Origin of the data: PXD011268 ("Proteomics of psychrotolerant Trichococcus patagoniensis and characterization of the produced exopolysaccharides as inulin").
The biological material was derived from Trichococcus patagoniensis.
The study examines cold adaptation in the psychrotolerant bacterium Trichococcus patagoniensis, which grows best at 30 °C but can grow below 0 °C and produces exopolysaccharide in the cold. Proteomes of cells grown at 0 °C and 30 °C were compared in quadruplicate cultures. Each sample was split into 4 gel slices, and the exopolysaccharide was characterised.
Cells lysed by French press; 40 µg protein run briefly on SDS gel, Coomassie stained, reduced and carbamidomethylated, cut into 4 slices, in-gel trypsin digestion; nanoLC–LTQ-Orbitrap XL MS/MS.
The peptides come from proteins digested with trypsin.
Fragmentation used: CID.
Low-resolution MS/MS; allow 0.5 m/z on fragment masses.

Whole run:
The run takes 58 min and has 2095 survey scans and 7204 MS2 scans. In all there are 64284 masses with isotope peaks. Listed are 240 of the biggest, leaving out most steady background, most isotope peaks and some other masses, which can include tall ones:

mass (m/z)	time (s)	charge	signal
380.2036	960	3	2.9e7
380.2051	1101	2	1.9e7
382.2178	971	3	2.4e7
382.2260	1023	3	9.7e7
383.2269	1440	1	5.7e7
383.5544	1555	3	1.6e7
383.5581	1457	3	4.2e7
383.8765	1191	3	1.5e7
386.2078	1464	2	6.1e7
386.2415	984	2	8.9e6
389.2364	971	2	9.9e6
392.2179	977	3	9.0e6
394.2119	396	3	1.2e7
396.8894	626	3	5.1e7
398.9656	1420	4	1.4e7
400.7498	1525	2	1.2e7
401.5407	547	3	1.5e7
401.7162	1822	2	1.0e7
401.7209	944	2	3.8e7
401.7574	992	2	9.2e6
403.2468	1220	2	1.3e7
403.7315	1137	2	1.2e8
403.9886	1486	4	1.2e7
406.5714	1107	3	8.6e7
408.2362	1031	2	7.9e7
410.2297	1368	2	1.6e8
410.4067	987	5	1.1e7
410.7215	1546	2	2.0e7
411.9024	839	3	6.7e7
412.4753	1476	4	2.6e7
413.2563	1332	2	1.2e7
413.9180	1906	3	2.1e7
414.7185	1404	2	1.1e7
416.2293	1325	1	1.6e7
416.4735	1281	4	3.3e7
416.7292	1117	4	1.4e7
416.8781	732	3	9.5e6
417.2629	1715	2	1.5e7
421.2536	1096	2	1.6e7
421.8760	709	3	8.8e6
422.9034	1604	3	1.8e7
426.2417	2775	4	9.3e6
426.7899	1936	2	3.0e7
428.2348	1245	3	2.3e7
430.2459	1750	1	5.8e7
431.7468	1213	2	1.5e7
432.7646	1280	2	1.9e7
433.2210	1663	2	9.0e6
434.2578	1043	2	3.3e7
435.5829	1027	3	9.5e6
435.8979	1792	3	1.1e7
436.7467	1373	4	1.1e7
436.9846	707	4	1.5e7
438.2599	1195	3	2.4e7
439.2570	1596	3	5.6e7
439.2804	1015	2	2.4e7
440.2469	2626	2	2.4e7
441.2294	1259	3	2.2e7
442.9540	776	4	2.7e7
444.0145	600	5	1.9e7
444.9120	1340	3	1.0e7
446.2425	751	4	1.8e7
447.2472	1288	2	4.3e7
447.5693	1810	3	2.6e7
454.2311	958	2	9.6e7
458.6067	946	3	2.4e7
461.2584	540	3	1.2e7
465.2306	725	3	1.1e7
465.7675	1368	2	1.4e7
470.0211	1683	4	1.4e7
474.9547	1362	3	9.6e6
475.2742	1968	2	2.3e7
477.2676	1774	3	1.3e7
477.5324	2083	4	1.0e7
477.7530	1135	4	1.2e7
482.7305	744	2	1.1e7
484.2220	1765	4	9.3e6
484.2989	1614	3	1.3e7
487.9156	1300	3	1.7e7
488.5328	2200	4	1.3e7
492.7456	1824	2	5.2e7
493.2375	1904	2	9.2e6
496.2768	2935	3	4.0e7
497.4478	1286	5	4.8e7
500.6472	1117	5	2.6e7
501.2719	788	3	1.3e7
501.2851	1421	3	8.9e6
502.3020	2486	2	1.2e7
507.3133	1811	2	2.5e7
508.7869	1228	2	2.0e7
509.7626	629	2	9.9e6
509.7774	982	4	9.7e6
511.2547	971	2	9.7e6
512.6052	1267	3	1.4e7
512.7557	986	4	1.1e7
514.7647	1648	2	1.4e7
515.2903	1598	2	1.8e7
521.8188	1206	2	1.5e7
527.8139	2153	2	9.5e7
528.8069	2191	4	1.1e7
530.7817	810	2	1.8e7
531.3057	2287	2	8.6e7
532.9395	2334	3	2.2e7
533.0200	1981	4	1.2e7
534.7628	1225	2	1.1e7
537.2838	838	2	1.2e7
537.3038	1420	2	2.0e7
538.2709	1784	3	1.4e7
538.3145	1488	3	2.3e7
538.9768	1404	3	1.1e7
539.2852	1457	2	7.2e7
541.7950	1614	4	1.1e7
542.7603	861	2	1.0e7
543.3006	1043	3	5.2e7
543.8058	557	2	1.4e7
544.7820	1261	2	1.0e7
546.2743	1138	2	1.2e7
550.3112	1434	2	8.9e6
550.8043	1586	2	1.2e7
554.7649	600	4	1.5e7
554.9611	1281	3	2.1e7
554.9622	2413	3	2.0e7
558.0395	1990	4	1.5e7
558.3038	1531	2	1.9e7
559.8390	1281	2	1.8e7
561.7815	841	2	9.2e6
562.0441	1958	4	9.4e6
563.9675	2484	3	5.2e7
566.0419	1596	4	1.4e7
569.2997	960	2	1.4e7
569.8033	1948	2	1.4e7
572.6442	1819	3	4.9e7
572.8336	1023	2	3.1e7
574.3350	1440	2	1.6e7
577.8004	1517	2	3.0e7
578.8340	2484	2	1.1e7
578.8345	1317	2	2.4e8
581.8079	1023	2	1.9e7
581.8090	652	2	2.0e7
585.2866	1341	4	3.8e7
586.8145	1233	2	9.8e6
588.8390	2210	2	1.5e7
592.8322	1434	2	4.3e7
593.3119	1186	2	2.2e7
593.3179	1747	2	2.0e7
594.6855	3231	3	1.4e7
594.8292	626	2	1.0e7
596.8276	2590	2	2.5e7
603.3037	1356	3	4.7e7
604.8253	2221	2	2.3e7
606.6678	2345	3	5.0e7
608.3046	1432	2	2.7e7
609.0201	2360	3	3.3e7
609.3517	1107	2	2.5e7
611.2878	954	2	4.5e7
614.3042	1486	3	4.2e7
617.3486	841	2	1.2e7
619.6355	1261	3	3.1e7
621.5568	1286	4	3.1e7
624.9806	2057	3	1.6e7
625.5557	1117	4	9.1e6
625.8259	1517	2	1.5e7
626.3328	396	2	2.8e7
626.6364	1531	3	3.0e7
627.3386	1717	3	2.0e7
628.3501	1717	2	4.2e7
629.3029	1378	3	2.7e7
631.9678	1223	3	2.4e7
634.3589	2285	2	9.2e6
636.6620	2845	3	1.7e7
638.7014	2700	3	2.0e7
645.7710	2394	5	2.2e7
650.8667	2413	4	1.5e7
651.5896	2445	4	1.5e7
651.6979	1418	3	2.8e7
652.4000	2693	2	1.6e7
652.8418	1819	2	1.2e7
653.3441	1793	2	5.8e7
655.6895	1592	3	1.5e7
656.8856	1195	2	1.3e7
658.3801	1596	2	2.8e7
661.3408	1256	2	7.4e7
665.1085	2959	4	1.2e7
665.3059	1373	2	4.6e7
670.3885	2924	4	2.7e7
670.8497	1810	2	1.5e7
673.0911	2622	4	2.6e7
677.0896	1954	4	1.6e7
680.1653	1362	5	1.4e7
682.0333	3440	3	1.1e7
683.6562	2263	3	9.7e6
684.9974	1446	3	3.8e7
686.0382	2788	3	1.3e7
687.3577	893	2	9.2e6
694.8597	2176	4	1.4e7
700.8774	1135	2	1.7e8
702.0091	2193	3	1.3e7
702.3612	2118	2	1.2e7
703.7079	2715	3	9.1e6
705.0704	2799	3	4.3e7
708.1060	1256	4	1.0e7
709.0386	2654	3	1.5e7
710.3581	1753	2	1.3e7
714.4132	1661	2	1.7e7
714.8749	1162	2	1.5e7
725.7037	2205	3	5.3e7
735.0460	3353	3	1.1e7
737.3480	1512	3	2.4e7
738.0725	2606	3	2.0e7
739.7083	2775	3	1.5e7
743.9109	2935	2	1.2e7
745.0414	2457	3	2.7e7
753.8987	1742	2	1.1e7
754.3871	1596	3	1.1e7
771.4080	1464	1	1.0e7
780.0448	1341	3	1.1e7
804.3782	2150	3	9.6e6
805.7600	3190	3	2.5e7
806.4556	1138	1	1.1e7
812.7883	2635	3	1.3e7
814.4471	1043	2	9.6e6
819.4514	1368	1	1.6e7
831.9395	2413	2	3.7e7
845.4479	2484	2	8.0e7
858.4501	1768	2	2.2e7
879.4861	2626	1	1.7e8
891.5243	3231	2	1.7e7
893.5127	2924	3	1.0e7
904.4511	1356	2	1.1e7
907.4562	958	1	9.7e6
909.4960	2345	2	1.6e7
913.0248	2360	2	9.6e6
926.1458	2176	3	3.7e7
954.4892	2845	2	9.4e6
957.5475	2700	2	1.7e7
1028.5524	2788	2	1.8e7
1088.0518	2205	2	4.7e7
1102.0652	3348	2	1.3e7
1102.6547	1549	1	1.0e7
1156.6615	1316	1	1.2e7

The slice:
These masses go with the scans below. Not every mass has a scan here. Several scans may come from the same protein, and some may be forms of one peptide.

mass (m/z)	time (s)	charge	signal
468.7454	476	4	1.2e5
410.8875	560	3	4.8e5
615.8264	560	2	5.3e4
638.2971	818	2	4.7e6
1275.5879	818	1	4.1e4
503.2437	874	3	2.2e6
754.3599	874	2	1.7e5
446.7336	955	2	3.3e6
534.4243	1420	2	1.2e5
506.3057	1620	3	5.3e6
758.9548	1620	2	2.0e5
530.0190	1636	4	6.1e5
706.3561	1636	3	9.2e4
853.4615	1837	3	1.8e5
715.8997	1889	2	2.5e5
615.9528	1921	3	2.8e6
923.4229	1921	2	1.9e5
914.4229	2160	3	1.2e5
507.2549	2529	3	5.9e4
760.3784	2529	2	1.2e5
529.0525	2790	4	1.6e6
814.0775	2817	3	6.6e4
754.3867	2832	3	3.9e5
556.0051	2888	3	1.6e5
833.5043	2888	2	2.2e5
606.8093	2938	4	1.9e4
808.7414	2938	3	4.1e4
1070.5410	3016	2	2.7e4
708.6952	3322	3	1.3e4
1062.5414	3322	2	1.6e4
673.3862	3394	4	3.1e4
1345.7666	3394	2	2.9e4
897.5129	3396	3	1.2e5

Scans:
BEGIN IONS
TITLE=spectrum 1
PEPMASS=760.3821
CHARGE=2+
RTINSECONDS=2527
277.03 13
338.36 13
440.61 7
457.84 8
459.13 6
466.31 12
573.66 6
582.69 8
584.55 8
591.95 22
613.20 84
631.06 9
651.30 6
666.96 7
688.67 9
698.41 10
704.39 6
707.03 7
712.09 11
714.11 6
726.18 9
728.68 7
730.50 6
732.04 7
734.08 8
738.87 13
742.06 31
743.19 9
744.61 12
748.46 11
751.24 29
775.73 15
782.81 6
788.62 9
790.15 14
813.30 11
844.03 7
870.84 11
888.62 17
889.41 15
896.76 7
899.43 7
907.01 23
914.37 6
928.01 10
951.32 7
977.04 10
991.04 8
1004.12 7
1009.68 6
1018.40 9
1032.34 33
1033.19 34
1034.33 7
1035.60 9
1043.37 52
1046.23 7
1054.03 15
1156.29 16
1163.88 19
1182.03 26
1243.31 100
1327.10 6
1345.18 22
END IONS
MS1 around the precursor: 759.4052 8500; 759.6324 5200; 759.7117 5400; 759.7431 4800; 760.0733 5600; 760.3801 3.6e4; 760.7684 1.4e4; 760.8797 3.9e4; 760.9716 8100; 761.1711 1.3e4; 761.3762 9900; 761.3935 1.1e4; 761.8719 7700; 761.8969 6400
Candidate sequences:
- YLSLDDTVFQYR	99%
Protein: Putative transcriptional regulator (C8U37_1332, A0A2T5I7Z6)
Explained peaks: 277.03 [b2], 459.13 [b4-H2O], 591.95 [b5], 613.20 [y4], 707.03 [b6], 712.09 [y5], 751.24 [parent-H2O++], 790.15 [b7-H2O], 813.30 [y6], 907.01 [b8], 928.01 [y7], 1043.37 [y8], 1054.03 [b9], 1156.29 [y9], 1243.31 [y10], 1345.18 [b11]

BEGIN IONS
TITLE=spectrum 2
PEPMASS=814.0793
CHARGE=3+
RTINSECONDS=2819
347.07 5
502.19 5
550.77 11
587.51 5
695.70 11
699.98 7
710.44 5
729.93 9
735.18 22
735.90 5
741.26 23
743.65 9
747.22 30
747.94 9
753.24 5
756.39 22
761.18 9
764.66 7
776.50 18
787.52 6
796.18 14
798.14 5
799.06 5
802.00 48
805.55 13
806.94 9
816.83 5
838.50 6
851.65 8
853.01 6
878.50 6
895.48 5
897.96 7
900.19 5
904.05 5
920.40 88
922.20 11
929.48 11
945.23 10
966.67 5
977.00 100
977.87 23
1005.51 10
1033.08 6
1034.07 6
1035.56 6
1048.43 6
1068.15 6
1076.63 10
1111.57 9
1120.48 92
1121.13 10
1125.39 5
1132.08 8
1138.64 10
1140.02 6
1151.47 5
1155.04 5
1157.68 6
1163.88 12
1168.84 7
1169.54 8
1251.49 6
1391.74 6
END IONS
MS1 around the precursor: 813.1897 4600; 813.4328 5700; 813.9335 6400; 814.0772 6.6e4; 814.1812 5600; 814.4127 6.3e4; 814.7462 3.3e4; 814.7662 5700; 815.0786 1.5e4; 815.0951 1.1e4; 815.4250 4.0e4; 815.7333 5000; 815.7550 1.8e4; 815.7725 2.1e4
Candidate sequences:
- ISSSLLNDVLM[+15.9949]DAVAHNPTPSDK	99%
Protein: GTPase Der (der, A0A2T5ILJ8)
Explained peaks: 699.98 [y13++], 741.26 [y7-NH3], 747.22 [y21+++ or y14-H2O++], 756.39 [y14++], 776.50 [y22+++], 878.50 [y8-NH3], 895.48 [y8], 920.40 [y17++], 929.48 [b9], 977.00 [y18++], 1048.43 [y10-NH3], 1111.57 [y21-H2O++], 1120.48 [y21++], 1138.64 [b22-H2O++], 1163.88 [y22++], 1251.49 [y12]

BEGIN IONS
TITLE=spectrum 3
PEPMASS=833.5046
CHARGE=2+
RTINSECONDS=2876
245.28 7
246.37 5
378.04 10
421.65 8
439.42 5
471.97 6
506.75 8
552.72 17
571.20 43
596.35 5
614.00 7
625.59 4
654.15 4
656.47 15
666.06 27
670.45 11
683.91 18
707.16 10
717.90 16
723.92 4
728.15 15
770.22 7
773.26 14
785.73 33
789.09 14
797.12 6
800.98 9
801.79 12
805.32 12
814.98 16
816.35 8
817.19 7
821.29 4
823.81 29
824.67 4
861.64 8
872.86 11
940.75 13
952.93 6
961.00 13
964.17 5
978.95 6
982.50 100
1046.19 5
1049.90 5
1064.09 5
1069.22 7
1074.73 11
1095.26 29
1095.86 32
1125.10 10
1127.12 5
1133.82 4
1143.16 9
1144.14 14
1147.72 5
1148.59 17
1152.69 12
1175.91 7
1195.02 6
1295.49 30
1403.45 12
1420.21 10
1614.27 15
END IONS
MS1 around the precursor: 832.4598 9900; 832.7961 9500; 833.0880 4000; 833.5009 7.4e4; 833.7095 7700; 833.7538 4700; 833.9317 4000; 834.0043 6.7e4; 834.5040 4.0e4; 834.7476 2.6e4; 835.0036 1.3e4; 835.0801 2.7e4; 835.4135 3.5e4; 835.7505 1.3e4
Candidate sequences:
- EAGITVIPVVASVALAR	90%
Protein: Probable nitronate monooxygenase (C8U37_10977, A0A2T5IKH5)
Explained peaks: 471.97 [b5], 571.20 [b6], 666.06 [b7-H2O], 683.91 [b7], 982.50 [y10], 1095.86 [y11], 1295.49 [y13]

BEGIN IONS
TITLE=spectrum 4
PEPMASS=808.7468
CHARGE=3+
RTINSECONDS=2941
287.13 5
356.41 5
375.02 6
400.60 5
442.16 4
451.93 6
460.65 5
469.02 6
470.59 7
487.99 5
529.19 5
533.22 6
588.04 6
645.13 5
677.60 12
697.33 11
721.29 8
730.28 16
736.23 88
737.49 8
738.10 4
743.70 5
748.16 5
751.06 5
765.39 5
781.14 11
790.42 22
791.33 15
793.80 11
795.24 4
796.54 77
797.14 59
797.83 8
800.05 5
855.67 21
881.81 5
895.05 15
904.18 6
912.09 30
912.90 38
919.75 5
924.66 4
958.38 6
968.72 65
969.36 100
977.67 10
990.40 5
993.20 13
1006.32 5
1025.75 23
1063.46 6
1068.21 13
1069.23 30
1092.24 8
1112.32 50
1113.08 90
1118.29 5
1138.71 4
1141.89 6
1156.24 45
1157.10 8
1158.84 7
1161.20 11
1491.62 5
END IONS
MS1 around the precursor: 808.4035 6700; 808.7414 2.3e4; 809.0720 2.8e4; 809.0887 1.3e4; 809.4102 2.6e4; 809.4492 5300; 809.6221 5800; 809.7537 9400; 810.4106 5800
Relative to scan 2, this peptide measures about 16.00 Da lighter. Moved by the same mass, divided by the ion's charge: that scan's y18++ to 969.36, y21++ to 1112.32, y22++ to 1156.24.
Candidate sequences:
- ISSSLLNDVLMDAVAHNPTPSDK	99%
Protein: GTPase Der (der, A0A2T5ILJ8)
Explained peaks: 375.02 [b4], 529.19 [y5-H2O], 533.22 [y10++], 697.33 [b7-H2O], 721.29 [b14-H2O++ or b14-NH3++], 730.28 [b14++], 797.83 [y15++], 855.67 [y16++], 912.90 [y17++], 969.36 [y18++], 1025.75 [y19++], 1069.23 [y20++], 1112.32 [y21++], 1156.24 [y22++]

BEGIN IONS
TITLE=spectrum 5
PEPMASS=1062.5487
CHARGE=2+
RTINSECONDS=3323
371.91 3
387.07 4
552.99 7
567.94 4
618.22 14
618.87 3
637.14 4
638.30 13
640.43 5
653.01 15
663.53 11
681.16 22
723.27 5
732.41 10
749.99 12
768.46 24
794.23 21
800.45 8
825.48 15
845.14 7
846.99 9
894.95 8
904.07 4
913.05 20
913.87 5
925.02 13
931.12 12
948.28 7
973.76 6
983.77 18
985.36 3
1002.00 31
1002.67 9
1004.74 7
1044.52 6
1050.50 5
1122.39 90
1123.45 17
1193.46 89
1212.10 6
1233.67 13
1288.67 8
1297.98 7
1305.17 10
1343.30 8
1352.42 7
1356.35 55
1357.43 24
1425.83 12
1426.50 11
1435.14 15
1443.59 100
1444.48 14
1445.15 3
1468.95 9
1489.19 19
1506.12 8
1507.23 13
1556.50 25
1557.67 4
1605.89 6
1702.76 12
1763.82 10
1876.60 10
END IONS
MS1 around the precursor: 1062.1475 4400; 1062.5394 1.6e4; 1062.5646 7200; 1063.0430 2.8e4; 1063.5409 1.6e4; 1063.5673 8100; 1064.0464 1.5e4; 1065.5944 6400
Candidate sequences:
- EFQYLSYAPIMYVSAITK	99%
Protein: GTPase Der (der, A0A2T5ILJ8)
Explained peaks: 387.07 [b3-H2O], 567.94 [b4], 618.22 [y6], 653.01 [a5], 681.16 [b5], 749.99 [b6-H2O], 768.46 [b6], 913.05 [b7-H2O], 913.87 [b7-H2O isotope], 931.12 [b7], 985.36 [b8-NH3], 1002.00 [b8], 1122.39 [y10], 1123.45 [y10 isotope], 1193.46 [y11], 1343.30 [b11], 1356.35 [y12], 1357.43 [y12 isotope], 1426.50 [y13-NH3], 1443.59 [y13], 1444.48 [y13 isotope], 1556.50 [y14], 1557.67 [y14 isotope], 1702.76 [y15-NH3], 1763.82 [b15], 1876.60 [b16]

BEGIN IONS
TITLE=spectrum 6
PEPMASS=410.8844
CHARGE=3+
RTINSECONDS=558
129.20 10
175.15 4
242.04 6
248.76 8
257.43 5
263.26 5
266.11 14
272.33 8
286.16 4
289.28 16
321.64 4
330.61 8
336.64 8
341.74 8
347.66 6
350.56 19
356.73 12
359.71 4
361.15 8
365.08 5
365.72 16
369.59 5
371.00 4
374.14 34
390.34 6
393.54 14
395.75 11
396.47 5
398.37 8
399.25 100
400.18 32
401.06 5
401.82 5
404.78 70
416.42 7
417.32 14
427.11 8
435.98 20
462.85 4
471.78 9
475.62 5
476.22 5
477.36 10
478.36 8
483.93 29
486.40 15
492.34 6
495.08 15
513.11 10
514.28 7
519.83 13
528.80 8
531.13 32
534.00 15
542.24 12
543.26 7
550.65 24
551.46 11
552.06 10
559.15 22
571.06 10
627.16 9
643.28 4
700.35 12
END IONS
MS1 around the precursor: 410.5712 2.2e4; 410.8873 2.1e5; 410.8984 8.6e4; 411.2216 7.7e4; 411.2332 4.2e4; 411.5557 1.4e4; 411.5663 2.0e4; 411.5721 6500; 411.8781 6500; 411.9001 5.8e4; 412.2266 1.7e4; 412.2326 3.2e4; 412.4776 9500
Candidate sequences:
- IKEISENQNR	90%
Protein: GTPase Der (der, A0A2T5ILJ8)
Explained peaks: 175.15 [y1], 242.04 [b2], 266.11 [y4++], 286.16 [b5++], 289.28 [y2], 330.61 [y5++], 350.56 [b6++], 374.14 [y6++], 404.78 [parent-H2O+++], 417.32 [y3], 471.78 [b8++], 495.08 [y8++], 528.80 [b9++], 531.13 [y4], 559.15 [y9++], 700.35 [b6]

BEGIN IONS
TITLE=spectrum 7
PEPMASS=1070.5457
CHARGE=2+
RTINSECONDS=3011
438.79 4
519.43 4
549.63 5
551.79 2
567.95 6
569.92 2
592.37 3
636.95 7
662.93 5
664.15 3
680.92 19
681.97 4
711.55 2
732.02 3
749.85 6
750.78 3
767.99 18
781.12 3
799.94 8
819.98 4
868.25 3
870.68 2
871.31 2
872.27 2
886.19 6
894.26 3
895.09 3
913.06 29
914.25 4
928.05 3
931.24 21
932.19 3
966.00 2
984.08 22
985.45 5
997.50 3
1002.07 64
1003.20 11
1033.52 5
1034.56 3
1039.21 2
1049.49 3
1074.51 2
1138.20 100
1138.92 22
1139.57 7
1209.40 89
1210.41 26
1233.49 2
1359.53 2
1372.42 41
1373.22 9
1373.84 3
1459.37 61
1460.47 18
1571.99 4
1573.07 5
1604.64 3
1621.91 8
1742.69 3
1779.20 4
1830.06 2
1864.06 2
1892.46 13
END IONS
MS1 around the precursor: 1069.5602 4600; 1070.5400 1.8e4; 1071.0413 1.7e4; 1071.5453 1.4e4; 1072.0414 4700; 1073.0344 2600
Against scan 5, this peptide measures about 15.99 Da heavier. Shared peaks include scan 5's b4, b5, b6, b7 and b8. Shifted by that mass: scan 5's b16 to 1892.46, y10 to 1138.20, y11 to 1209.40, y12 to 1372.42, y13 to 1459.37.
Candidate sequences:
- EFQYLSYAPIM[+15.9949]YVSAITK	99%
Protein: GTPase Der (der, A0A2T5ILJ8)
Explained peaks: 567.95 [b4], 662.93 [b5-H2O], 680.92 [b5], 681.97 [b5 isotope], 767.99 [b6], 781.12 [y7], 868.25 [y15++], 913.06 [b7-H2O], 928.05 [y8], 931.24 [b7], 984.08 [b8-H2O], 1002.07 [b8], 1003.20 [b8 isotope], 1138.20 [y10], 1209.40 [y11], 1210.41 [y11 isotope], 1372.42 [y12], 1459.37 [y13], 1460.47 [y13 isotope], 1892.46 [b16]

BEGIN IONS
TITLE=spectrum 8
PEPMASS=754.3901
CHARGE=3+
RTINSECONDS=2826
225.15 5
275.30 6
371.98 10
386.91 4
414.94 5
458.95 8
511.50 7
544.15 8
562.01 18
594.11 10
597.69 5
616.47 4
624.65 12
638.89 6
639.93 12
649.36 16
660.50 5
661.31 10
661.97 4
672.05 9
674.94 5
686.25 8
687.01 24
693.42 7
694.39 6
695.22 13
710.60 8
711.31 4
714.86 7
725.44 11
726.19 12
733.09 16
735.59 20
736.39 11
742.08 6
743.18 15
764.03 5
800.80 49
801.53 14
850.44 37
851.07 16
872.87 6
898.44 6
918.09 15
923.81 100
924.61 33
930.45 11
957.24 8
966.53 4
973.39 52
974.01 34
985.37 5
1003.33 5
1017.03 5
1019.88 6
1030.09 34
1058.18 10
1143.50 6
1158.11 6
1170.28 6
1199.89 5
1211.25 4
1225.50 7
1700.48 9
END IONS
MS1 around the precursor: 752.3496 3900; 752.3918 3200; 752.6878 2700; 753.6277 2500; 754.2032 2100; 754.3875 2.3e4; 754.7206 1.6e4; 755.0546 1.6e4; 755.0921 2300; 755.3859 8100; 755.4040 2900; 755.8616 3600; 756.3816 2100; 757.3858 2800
Candidate sequences:
- SDIVM[+15.9949]VVLNAEEGIQEQDKK	90%
Protein: GTPase Der (der, A0A2T5ILJ8)
Explained peaks: 275.30 [y2], 544.15 [b5-H2O], 562.01 [b5 or y15-NH3+++], 594.11 [b11++ or y10-NH3++], 616.47 [y16+++], 649.36 [y17+++], 661.31 [b6], 686.25 [y12-H2O++ or y12-NH3++], 695.22 [y12++], 725.44 [y19+++], 800.80 [y14++], 850.44 [y15++], 923.81 [y16++], 973.39 [y17++], 1030.09 [y18++], 1058.18 [b19++]

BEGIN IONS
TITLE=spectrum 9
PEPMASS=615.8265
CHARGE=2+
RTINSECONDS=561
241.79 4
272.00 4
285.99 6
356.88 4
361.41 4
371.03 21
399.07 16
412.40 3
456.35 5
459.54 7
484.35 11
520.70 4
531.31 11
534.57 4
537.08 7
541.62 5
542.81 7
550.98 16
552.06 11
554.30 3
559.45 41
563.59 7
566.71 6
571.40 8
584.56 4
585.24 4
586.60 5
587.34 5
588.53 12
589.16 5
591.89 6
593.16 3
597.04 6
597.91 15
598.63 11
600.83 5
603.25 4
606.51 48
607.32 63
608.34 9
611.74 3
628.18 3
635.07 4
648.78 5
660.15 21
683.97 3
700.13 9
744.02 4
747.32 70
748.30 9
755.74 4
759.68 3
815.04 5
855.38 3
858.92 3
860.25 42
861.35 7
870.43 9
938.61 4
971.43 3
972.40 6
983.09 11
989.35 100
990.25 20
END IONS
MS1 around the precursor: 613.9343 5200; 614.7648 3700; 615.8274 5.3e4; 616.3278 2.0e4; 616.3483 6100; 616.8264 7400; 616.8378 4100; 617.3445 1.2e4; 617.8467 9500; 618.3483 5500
The same neutral mass as scan 6, in a different charge state and at about the same time. Shared peaks include scan 6's b6, y4 and y9++.
Candidate sequences:
- IKEISENQNR	99%
Protein: GTPase Der (der, A0A2T5ILJ8)
Explained peaks: 272.00 [y2-NH3], 371.03 [b3], 399.07 [y3-H2O], 456.35 [a4], 484.35 [b4], 531.31 [y4], 554.30 [b5-NH3], 559.45 [y9++], 571.40 [b5], 606.51 [parent-H2O++], 660.15 [y5], 700.13 [b6], 747.32 [y6], 748.30 [y6 isotope], 860.25 [y7], 861.35 [y7 isotope], 971.43 [y8-H2O], 972.40 [y8-NH3], 989.35 [y8], 990.25 [y8 isotope]

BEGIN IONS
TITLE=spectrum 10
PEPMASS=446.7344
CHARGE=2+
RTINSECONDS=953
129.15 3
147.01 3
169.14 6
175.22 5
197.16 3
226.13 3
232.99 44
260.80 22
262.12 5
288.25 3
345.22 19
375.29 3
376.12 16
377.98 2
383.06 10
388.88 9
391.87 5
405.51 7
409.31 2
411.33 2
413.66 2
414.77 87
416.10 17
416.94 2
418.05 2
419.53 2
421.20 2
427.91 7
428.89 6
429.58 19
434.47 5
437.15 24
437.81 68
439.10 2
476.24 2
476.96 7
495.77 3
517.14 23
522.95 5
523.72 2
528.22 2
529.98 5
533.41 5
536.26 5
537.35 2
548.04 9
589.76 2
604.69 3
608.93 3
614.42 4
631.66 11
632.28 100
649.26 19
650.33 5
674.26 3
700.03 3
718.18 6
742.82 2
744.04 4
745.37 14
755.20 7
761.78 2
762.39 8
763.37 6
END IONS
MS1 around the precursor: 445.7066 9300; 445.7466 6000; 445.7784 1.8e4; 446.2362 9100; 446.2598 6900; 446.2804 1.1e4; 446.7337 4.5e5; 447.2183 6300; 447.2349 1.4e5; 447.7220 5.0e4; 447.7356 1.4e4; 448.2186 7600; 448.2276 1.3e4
Candidate sequences:
- M[+15.9949]IDTAGIR	99%
Protein: GTPase Der (der, A0A2T5ILJ8)
Explained peaks: 232.99 [a2], 260.80 [b2], 345.22 [y3], 376.12 [b3], 416.10 [y4], 416.94 [y4 isotope], 437.81 [parent-H2O++], 476.96 [b4], 517.14 [y5], 529.98 [b5-H2O], 548.04 [b5], 632.28 [y6], 718.18 [b7], 745.37 [y7]

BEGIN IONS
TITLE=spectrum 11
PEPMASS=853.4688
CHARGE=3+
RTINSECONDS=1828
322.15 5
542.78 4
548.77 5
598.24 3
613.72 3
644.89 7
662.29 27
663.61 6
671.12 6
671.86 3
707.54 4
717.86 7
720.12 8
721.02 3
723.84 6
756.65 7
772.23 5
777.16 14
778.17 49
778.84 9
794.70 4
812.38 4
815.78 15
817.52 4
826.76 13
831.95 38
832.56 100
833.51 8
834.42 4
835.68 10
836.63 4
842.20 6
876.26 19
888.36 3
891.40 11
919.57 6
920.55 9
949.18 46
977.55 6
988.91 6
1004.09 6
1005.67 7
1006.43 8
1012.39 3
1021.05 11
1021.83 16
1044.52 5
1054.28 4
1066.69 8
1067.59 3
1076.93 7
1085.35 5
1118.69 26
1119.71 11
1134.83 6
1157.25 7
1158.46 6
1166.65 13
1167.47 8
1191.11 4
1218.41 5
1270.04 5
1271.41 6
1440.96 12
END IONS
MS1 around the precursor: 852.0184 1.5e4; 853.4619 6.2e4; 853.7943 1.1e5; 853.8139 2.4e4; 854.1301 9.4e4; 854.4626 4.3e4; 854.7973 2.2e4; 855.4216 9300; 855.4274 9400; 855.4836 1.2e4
Candidate sequences:
- ILYQSDKPVILAVNKVDNPEM[+15.9949]R	99%
Protein: GTPase Der (der, A0A2T5ILJ8)
Explained peaks: 322.15 [y2], 644.89 [y11++], 662.29 [y5], 720.12 [b6], 777.16 [y6], 778.17 [b14++ or y20+++], 815.78 [y21+++], 842.20 [b15++], 876.26 [y7], 891.40 [b16++], 949.18 [b17++], 977.55 [y17++], 1006.43 [b18++], 1021.05 [y18++], 1044.52 [b9], 1118.69 [y9], 1119.71 [y9 isotope], 1166.65 [y20++], 1440.96 [b13]

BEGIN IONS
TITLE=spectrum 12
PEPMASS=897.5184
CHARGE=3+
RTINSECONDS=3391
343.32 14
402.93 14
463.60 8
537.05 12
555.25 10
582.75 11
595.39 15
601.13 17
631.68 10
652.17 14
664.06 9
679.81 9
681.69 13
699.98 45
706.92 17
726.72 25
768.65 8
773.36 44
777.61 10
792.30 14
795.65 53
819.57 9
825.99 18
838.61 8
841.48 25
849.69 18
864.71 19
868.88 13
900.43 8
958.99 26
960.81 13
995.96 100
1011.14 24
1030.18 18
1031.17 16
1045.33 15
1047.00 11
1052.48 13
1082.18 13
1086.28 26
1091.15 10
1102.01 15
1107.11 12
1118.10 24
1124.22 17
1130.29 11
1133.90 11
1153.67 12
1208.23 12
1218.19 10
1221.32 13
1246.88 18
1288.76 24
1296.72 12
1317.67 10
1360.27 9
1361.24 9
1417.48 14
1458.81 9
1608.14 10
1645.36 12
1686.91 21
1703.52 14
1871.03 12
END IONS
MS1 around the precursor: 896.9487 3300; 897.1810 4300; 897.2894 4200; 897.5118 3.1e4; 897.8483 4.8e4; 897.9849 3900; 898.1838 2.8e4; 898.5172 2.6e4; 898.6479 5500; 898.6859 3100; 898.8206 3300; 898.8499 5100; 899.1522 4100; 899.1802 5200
Candidate sequences:
- TTTIALVPQVVDAVSIPVIAAGGIGDGR	90%
Protein: Probable nitronate monooxygenase (C8U37_10977, A0A2T5IKH5)
Explained peaks: 601.13 [b6], 699.98 [b7], 726.72 [y16++], 773.36 [y9], 795.65 [b16-H2O++], 995.96 [y21++], 1045.33 [y22++], 1082.18 [y12], 1102.01 [y23++]

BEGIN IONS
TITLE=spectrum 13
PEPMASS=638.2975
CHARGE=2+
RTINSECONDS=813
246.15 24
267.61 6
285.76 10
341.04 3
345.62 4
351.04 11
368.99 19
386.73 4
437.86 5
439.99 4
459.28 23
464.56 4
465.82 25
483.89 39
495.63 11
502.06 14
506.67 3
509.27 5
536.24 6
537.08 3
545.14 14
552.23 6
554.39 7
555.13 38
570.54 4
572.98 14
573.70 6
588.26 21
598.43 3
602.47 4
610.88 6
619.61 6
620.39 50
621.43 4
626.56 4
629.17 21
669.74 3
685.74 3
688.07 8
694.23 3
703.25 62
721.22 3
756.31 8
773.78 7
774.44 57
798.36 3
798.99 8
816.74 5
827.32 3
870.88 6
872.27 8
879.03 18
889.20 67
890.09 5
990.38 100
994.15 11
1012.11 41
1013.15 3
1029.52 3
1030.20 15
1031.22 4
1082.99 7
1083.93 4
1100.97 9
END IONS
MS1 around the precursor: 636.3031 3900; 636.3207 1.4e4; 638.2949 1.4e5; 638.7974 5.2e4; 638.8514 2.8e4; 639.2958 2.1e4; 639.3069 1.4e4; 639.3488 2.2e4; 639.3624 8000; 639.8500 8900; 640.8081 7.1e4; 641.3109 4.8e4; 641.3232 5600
Candidate sequences:
- EGVTDADENVAR	99%
Protein: GTPase Der (der, A0A2T5ILJ8)
Explained peaks: 246.15 [y2], 368.99 [b4-H2O], 459.28 [y4], 495.63 [y9++], 502.06 [b5], 545.14 [y10++ or a6], 555.13 [b6-H2O], 572.98 [b6], 573.70 [y11++], 588.26 [y5], 629.17 [parent-H2O++], 688.07 [b7], 703.25 [y6], 756.31 [y7-H2O], 774.44 [y7], 872.27 [y8-NH3], 889.20 [y8], 890.09 [y8 isotope], 990.38 [y9], 1030.20 [b10], 1031.22 [b10 isotope]

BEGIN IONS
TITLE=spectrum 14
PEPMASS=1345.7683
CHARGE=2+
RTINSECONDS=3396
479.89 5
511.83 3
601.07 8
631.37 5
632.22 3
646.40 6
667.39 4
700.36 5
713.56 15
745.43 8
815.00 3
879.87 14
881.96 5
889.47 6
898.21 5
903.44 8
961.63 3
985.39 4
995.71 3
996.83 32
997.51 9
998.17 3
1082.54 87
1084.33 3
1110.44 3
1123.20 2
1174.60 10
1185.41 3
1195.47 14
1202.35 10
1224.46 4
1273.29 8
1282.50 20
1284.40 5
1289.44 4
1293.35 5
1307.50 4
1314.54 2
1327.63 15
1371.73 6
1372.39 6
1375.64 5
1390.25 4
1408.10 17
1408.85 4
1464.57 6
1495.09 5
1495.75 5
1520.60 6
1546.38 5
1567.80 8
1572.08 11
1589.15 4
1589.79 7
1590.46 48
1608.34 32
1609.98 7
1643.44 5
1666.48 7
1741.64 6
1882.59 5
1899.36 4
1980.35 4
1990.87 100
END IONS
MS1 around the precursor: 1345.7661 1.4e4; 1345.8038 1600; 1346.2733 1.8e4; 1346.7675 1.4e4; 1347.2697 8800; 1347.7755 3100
The same neutral mass as scan 12, in a different charge state and at about the same time. The peaks in common include that scan's b6, b7 and y12.
Candidate sequences:
- TTTIALVPQVVDAVSIPVIAAGGIGDGR	90%
Protein: Probable nitronate monooxygenase (C8U37_10977, A0A2T5IKH5)
Explained peaks: 601.07 [b6], 631.37 [y7], 700.36 [b7], 985.39 [y11], 1082.54 [y12], 1195.47 [y13], 1282.50 [y14], 1495.75 [b15], 1567.80 [y17], 1990.87 [y21]

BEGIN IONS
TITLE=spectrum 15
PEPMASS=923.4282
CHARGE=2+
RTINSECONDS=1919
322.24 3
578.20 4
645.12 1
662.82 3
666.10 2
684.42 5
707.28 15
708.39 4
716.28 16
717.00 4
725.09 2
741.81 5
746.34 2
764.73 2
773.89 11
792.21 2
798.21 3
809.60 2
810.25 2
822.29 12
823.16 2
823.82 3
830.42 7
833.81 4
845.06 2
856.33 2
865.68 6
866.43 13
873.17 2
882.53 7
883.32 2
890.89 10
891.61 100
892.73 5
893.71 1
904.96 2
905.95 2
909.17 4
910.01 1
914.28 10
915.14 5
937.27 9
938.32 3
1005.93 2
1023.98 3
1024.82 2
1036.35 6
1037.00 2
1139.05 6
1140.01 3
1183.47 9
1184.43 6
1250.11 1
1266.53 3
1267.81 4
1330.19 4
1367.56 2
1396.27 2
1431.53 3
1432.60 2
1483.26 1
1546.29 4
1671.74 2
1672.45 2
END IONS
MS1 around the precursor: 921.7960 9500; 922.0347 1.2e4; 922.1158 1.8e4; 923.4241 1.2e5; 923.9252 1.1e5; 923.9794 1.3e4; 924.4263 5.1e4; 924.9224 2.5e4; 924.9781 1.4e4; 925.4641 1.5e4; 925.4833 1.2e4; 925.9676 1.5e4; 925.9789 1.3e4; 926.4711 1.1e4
Candidate sequences:
- DAIDTM[+15.9949]FVDDEGAKFR	99%
Protein: GTPase Der (der, A0A2T5ILJ8)
Explained peaks: 322.24 [y2], 578.20 [y5], 645.12 [b6-H2O], 707.28 [y6], 708.39 [y6 isotope], 716.28 [y12++], 773.89 [y13++], 792.21 [b7-H2O], 822.29 [y7], 823.16 [y7 isotope], 830.42 [y14++], 865.68 [y15++], 909.17 [b8], 910.01 [b8 isotope], 914.28 [parent-H2O++], 937.27 [y8], 938.32 [y8 isotope], 1036.35 [y9], 1183.47 [y10], 1184.43 [y10 isotope], 1431.53 [y12], 1432.60 [y12 isotope]

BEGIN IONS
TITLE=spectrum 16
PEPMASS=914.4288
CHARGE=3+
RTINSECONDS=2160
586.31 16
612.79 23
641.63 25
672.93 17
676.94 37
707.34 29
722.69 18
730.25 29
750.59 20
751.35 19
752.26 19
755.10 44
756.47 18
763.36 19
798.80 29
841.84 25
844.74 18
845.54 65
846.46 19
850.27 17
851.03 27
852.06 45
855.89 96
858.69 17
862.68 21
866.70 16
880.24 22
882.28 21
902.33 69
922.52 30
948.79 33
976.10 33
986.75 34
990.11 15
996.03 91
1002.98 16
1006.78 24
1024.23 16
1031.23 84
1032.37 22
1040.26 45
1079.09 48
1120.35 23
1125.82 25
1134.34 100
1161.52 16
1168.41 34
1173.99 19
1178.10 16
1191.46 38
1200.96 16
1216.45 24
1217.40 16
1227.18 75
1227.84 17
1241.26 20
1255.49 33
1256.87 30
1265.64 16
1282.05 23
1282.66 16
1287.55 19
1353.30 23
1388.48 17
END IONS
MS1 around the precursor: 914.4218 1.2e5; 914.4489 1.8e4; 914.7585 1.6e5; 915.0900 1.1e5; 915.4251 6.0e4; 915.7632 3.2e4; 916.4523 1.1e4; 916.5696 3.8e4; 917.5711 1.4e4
Candidate sequences:
- ALREDFLWGGATAANQC[+57.0215]EGGYNAGGR	99%
Protein: 6-phospho-beta-glucosidase (C8U37_104112, A0A2T5INR2)
Explained peaks: 730.25 [b14++], 763.36 [y15++], 798.80 [y16++], 845.54 [b7], 846.46 [b7 isotope], 855.89 [y18++], 880.24 [y9], 922.52 [b17-H2O++], 948.79 [y19++], 996.03 [b18++], 1040.26 [y10], 1079.09 [y21++], 1134.34 [b21++], 1168.41 [y11], 1191.46 [b22++], 1200.96 [y23++], 1216.45 [b11], 1217.40 [b11 isotope], 1227.18 [b23++], 1255.49 [b24++], 1353.30 [y13], 1388.48 [b13]

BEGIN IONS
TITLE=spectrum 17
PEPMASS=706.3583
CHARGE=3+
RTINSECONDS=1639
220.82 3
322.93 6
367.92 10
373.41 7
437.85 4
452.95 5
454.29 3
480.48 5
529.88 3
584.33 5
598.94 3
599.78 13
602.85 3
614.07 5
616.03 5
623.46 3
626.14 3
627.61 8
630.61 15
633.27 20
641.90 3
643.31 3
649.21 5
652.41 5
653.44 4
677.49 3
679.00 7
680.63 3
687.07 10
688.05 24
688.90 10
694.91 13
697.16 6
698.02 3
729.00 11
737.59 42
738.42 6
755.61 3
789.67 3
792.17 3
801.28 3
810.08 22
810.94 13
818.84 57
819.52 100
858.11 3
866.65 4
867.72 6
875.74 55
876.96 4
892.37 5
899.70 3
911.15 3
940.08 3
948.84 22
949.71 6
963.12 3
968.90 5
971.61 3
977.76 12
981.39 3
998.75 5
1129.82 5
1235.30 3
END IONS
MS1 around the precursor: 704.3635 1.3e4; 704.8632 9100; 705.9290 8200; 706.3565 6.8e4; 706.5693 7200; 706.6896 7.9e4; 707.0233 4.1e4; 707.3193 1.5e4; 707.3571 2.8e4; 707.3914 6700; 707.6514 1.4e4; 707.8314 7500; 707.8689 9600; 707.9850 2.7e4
Candidate sequences:
- YGFIYVDRDNEGNGTLKR	99%
Protein: 6-phospho-beta-glucosidase (C8U37_104112, A0A2T5INR2)
Explained peaks: 220.82 [b2], 367.92 [b3], 626.14 [b5-H2O], 630.61 [y11++], 633.27 [y16+++], 687.07 [b11++], 688.05 [y6 or y12++], 737.59 [y13++], 810.08 [y14-H2O++ or y14-NH3++], 818.84 [y14++], 858.11 [b7], 875.74 [y15++], 948.84 [y16++], 977.76 [y17++]

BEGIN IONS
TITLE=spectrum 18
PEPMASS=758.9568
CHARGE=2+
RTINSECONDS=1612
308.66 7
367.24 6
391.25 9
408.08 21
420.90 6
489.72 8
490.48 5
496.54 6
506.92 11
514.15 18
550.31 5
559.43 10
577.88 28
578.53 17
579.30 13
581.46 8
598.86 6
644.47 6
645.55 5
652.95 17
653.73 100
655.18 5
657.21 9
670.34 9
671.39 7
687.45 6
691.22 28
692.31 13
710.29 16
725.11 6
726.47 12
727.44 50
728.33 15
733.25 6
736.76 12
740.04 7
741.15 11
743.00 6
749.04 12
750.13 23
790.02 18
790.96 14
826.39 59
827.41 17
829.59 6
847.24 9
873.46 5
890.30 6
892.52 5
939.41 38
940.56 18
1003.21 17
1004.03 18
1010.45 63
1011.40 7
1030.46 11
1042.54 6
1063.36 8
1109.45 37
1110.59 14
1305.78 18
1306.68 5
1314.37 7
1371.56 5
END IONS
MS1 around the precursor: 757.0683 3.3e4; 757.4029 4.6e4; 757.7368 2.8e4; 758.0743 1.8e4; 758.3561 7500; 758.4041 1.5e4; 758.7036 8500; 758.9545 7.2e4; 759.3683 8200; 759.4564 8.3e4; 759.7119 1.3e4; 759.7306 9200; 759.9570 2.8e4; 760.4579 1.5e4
Candidate sequences:
- PNPVVAIVGRPNVGK	99%
Protein: GTPase Der (der, A0A2T5ILJ8)
Explained peaks: 391.25 [b4-NH3], 408.08 [b4], 506.92 [b5], 514.15 [y5], 550.31 [a6], 653.73 [y13++], 657.21 [b13++], 670.34 [y6], 691.22 [b7], 692.31 [b7 isotope], 710.29 [y7-NH3 or y14++], 727.44 [y7], 728.33 [y7 isotope], 750.13 [parent-H2O++], 826.39 [y8], 827.41 [y8 isotope], 847.24 [b9], 939.41 [y9], 940.56 [y9 isotope], 1010.45 [y10], 1011.40 [y10 isotope], 1109.45 [y11], 1110.59 [y11 isotope], 1305.78 [y13], 1306.68 [y13 isotope]

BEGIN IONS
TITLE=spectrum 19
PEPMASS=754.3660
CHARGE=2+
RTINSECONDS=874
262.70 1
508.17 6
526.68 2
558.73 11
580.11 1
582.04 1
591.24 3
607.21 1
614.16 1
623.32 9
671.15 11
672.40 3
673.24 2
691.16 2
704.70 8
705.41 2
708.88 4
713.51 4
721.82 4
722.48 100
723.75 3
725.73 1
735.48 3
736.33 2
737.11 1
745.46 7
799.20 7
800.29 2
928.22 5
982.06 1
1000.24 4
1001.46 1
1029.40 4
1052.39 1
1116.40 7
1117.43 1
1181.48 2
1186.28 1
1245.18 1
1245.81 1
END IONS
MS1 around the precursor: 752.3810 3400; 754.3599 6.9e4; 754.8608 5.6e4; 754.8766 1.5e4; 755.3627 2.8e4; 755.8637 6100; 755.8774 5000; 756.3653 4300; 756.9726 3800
Candidate sequences:
- VYESTEKYSVM[+15.9949]R	99%
Protein: GTPase Der (der, A0A2T5ILJ8)
Explained peaks: 508.17 [y4], 558.73 [y9++], 623.32 [y10++], 671.15 [y5], 704.70 [y11++], 799.20 [y6], 800.29 [y6 isotope], 928.22 [y7], 1000.24 [b8], 1029.40 [y8], 1116.40 [y9], 1117.43 [y9 isotope]

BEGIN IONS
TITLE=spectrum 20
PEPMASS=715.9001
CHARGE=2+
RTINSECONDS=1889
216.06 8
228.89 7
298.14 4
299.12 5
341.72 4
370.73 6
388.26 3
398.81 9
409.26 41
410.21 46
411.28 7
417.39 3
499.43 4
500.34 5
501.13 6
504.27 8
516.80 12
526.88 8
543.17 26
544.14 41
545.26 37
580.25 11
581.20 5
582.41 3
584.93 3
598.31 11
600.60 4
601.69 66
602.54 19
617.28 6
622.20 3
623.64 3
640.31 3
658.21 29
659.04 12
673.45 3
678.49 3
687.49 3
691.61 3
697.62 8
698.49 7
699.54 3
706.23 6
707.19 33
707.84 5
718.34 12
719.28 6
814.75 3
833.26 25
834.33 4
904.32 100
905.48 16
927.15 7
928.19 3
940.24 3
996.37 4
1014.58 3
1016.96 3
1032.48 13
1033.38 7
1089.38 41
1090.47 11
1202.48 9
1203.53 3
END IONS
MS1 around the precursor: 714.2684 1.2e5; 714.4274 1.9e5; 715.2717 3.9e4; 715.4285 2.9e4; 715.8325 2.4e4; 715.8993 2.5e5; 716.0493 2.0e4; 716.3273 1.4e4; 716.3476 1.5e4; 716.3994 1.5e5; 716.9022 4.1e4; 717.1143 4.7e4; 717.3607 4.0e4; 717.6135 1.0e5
Candidate sequences:
- DILGKADTLSLER	99%
Protein: Putative transcriptional regulator (C8U37_1332, A0A2T5I7Z6)
Explained peaks: 228.89 [b2], 504.27 [y4], 516.80 [y9++], 580.25 [b6-H2O], 598.31 [b6], 601.69 [y11++], 617.28 [y5], 658.21 [y12++], 718.34 [y6], 719.28 [y6 isotope], 833.26 [y7], 834.33 [y7 isotope], 904.32 [y8], 905.48 [y8 isotope], 996.37 [b10-H2O], 1032.48 [y9], 1033.38 [y9 isotope], 1089.38 [y10], 1090.47 [y10 isotope], 1202.48 [y11], 1203.53 [y11 isotope]

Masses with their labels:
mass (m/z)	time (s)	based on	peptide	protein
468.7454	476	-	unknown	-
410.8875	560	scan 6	IKEISENQNR	der
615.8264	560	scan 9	IKEISENQNR	der
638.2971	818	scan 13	EGVTDADENVAR	der
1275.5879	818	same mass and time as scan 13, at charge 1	EGVTDADENVAR	der
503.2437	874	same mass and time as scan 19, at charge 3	VYESTEKYSVM[+15.9949]R	der
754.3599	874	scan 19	VYESTEKYSVM[+15.9949]R	der
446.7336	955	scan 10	M[+15.9949]IDTAGIR	der
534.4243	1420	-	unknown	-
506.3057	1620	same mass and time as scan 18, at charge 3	PNPVVAIVGRPNVGK	der
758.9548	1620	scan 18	PNPVVAIVGRPNVGK	der
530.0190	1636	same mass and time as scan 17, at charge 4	YGFIYVDRDNEGNGTLKR	6-phospho-beta-glucosidase (A0A2T5INR2)
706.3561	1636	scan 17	YGFIYVDRDNEGNGTLKR	6-phospho-beta-glucosidase (A0A2T5INR2)
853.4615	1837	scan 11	ILYQSDKPVILAVNKVDNPEM[+15.9949]R	der
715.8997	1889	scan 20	DILGKADTLSLER	Putative transcriptional regulator (A0A2T5I7Z6)
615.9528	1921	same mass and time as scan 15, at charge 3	DAIDTM[+15.9949]FVDDEGAKFR	der
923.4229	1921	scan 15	DAIDTM[+15.9949]FVDDEGAKFR	der
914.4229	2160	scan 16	ALREDFLWGGATAANQC[+57.0215]EGGYNAGGR	6-phospho-beta-glucosidase (A0A2T5INR2)
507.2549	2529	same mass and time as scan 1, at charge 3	YLSLDDTVFQYR	Putative transcriptional regulator (A0A2T5I7Z6)
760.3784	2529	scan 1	YLSLDDTVFQYR	Putative transcriptional regulator (A0A2T5I7Z6)
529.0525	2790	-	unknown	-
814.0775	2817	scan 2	ISSSLLNDVLM[+15.9949]DAVAHNPTPSDK	der
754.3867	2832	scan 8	SDIVM[+15.9949]VVLNAEEGIQEQDKK	der
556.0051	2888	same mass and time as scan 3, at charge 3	EAGITVIPVVASVALAR	Probable nitronate monooxygenase (A0A2T5IKH5)
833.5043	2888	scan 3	EAGITVIPVVASVALAR	Probable nitronate monooxygenase (A0A2T5IKH5)
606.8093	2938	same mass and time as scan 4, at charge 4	ISSSLLNDVLMDAVAHNPTPSDK	der
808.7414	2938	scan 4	ISSSLLNDVLMDAVAHNPTPSDK	der
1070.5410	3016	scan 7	EFQYLSYAPIM[+15.9949]YVSAITK	der
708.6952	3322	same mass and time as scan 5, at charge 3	EFQYLSYAPIMYVSAITK	der
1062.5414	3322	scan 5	EFQYLSYAPIMYVSAITK	der
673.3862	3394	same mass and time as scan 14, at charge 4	TTTIALVPQVVDAVSIPVIAAGGIGDGR	Probable nitronate monooxygenase (A0A2T5IKH5)
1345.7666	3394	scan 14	TTTIALVPQVVDAVSIPVIAAGGIGDGR	Probable nitronate monooxygenase (A0A2T5IKH5)
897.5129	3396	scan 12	TTTIALVPQVVDAVSIPVIAAGGIGDGR	Probable nitronate monooxygenase (A0A2T5IKH5)

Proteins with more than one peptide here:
- Scans 1 and 20: 2 peptides of Putative transcriptional regulator (C8U37_1332, A0A2T5I7Z6). These scans cover residues 203-214 and 242-254 of its 440 residues.
- Scans 2, 4, 5, 6, 7, 8, 9, 10, 11, 13, 15, 18 and 19: 10 peptides of GTPase Der (der, A0A2T5ILJ8). These scans cover residues 2-16, 94-127, 212-235, 240-251, 259-278, 317-334, 344-353 and 355-377 of its 437 residues.
- Scans 3, 12 and 14: 2 peptides of Probable nitronate monooxygenase (C8U37_10977, A0A2T5IKH5). These scans cover residues 108-124 and 148-175 of its 319 residues.
- Scans 16 and 17: 2 peptides of 6-phospho-beta-glucosidase (C8U37_104112, A0A2T5INR2). These scans cover residues 2-27 and 437-454 of its 476 residues.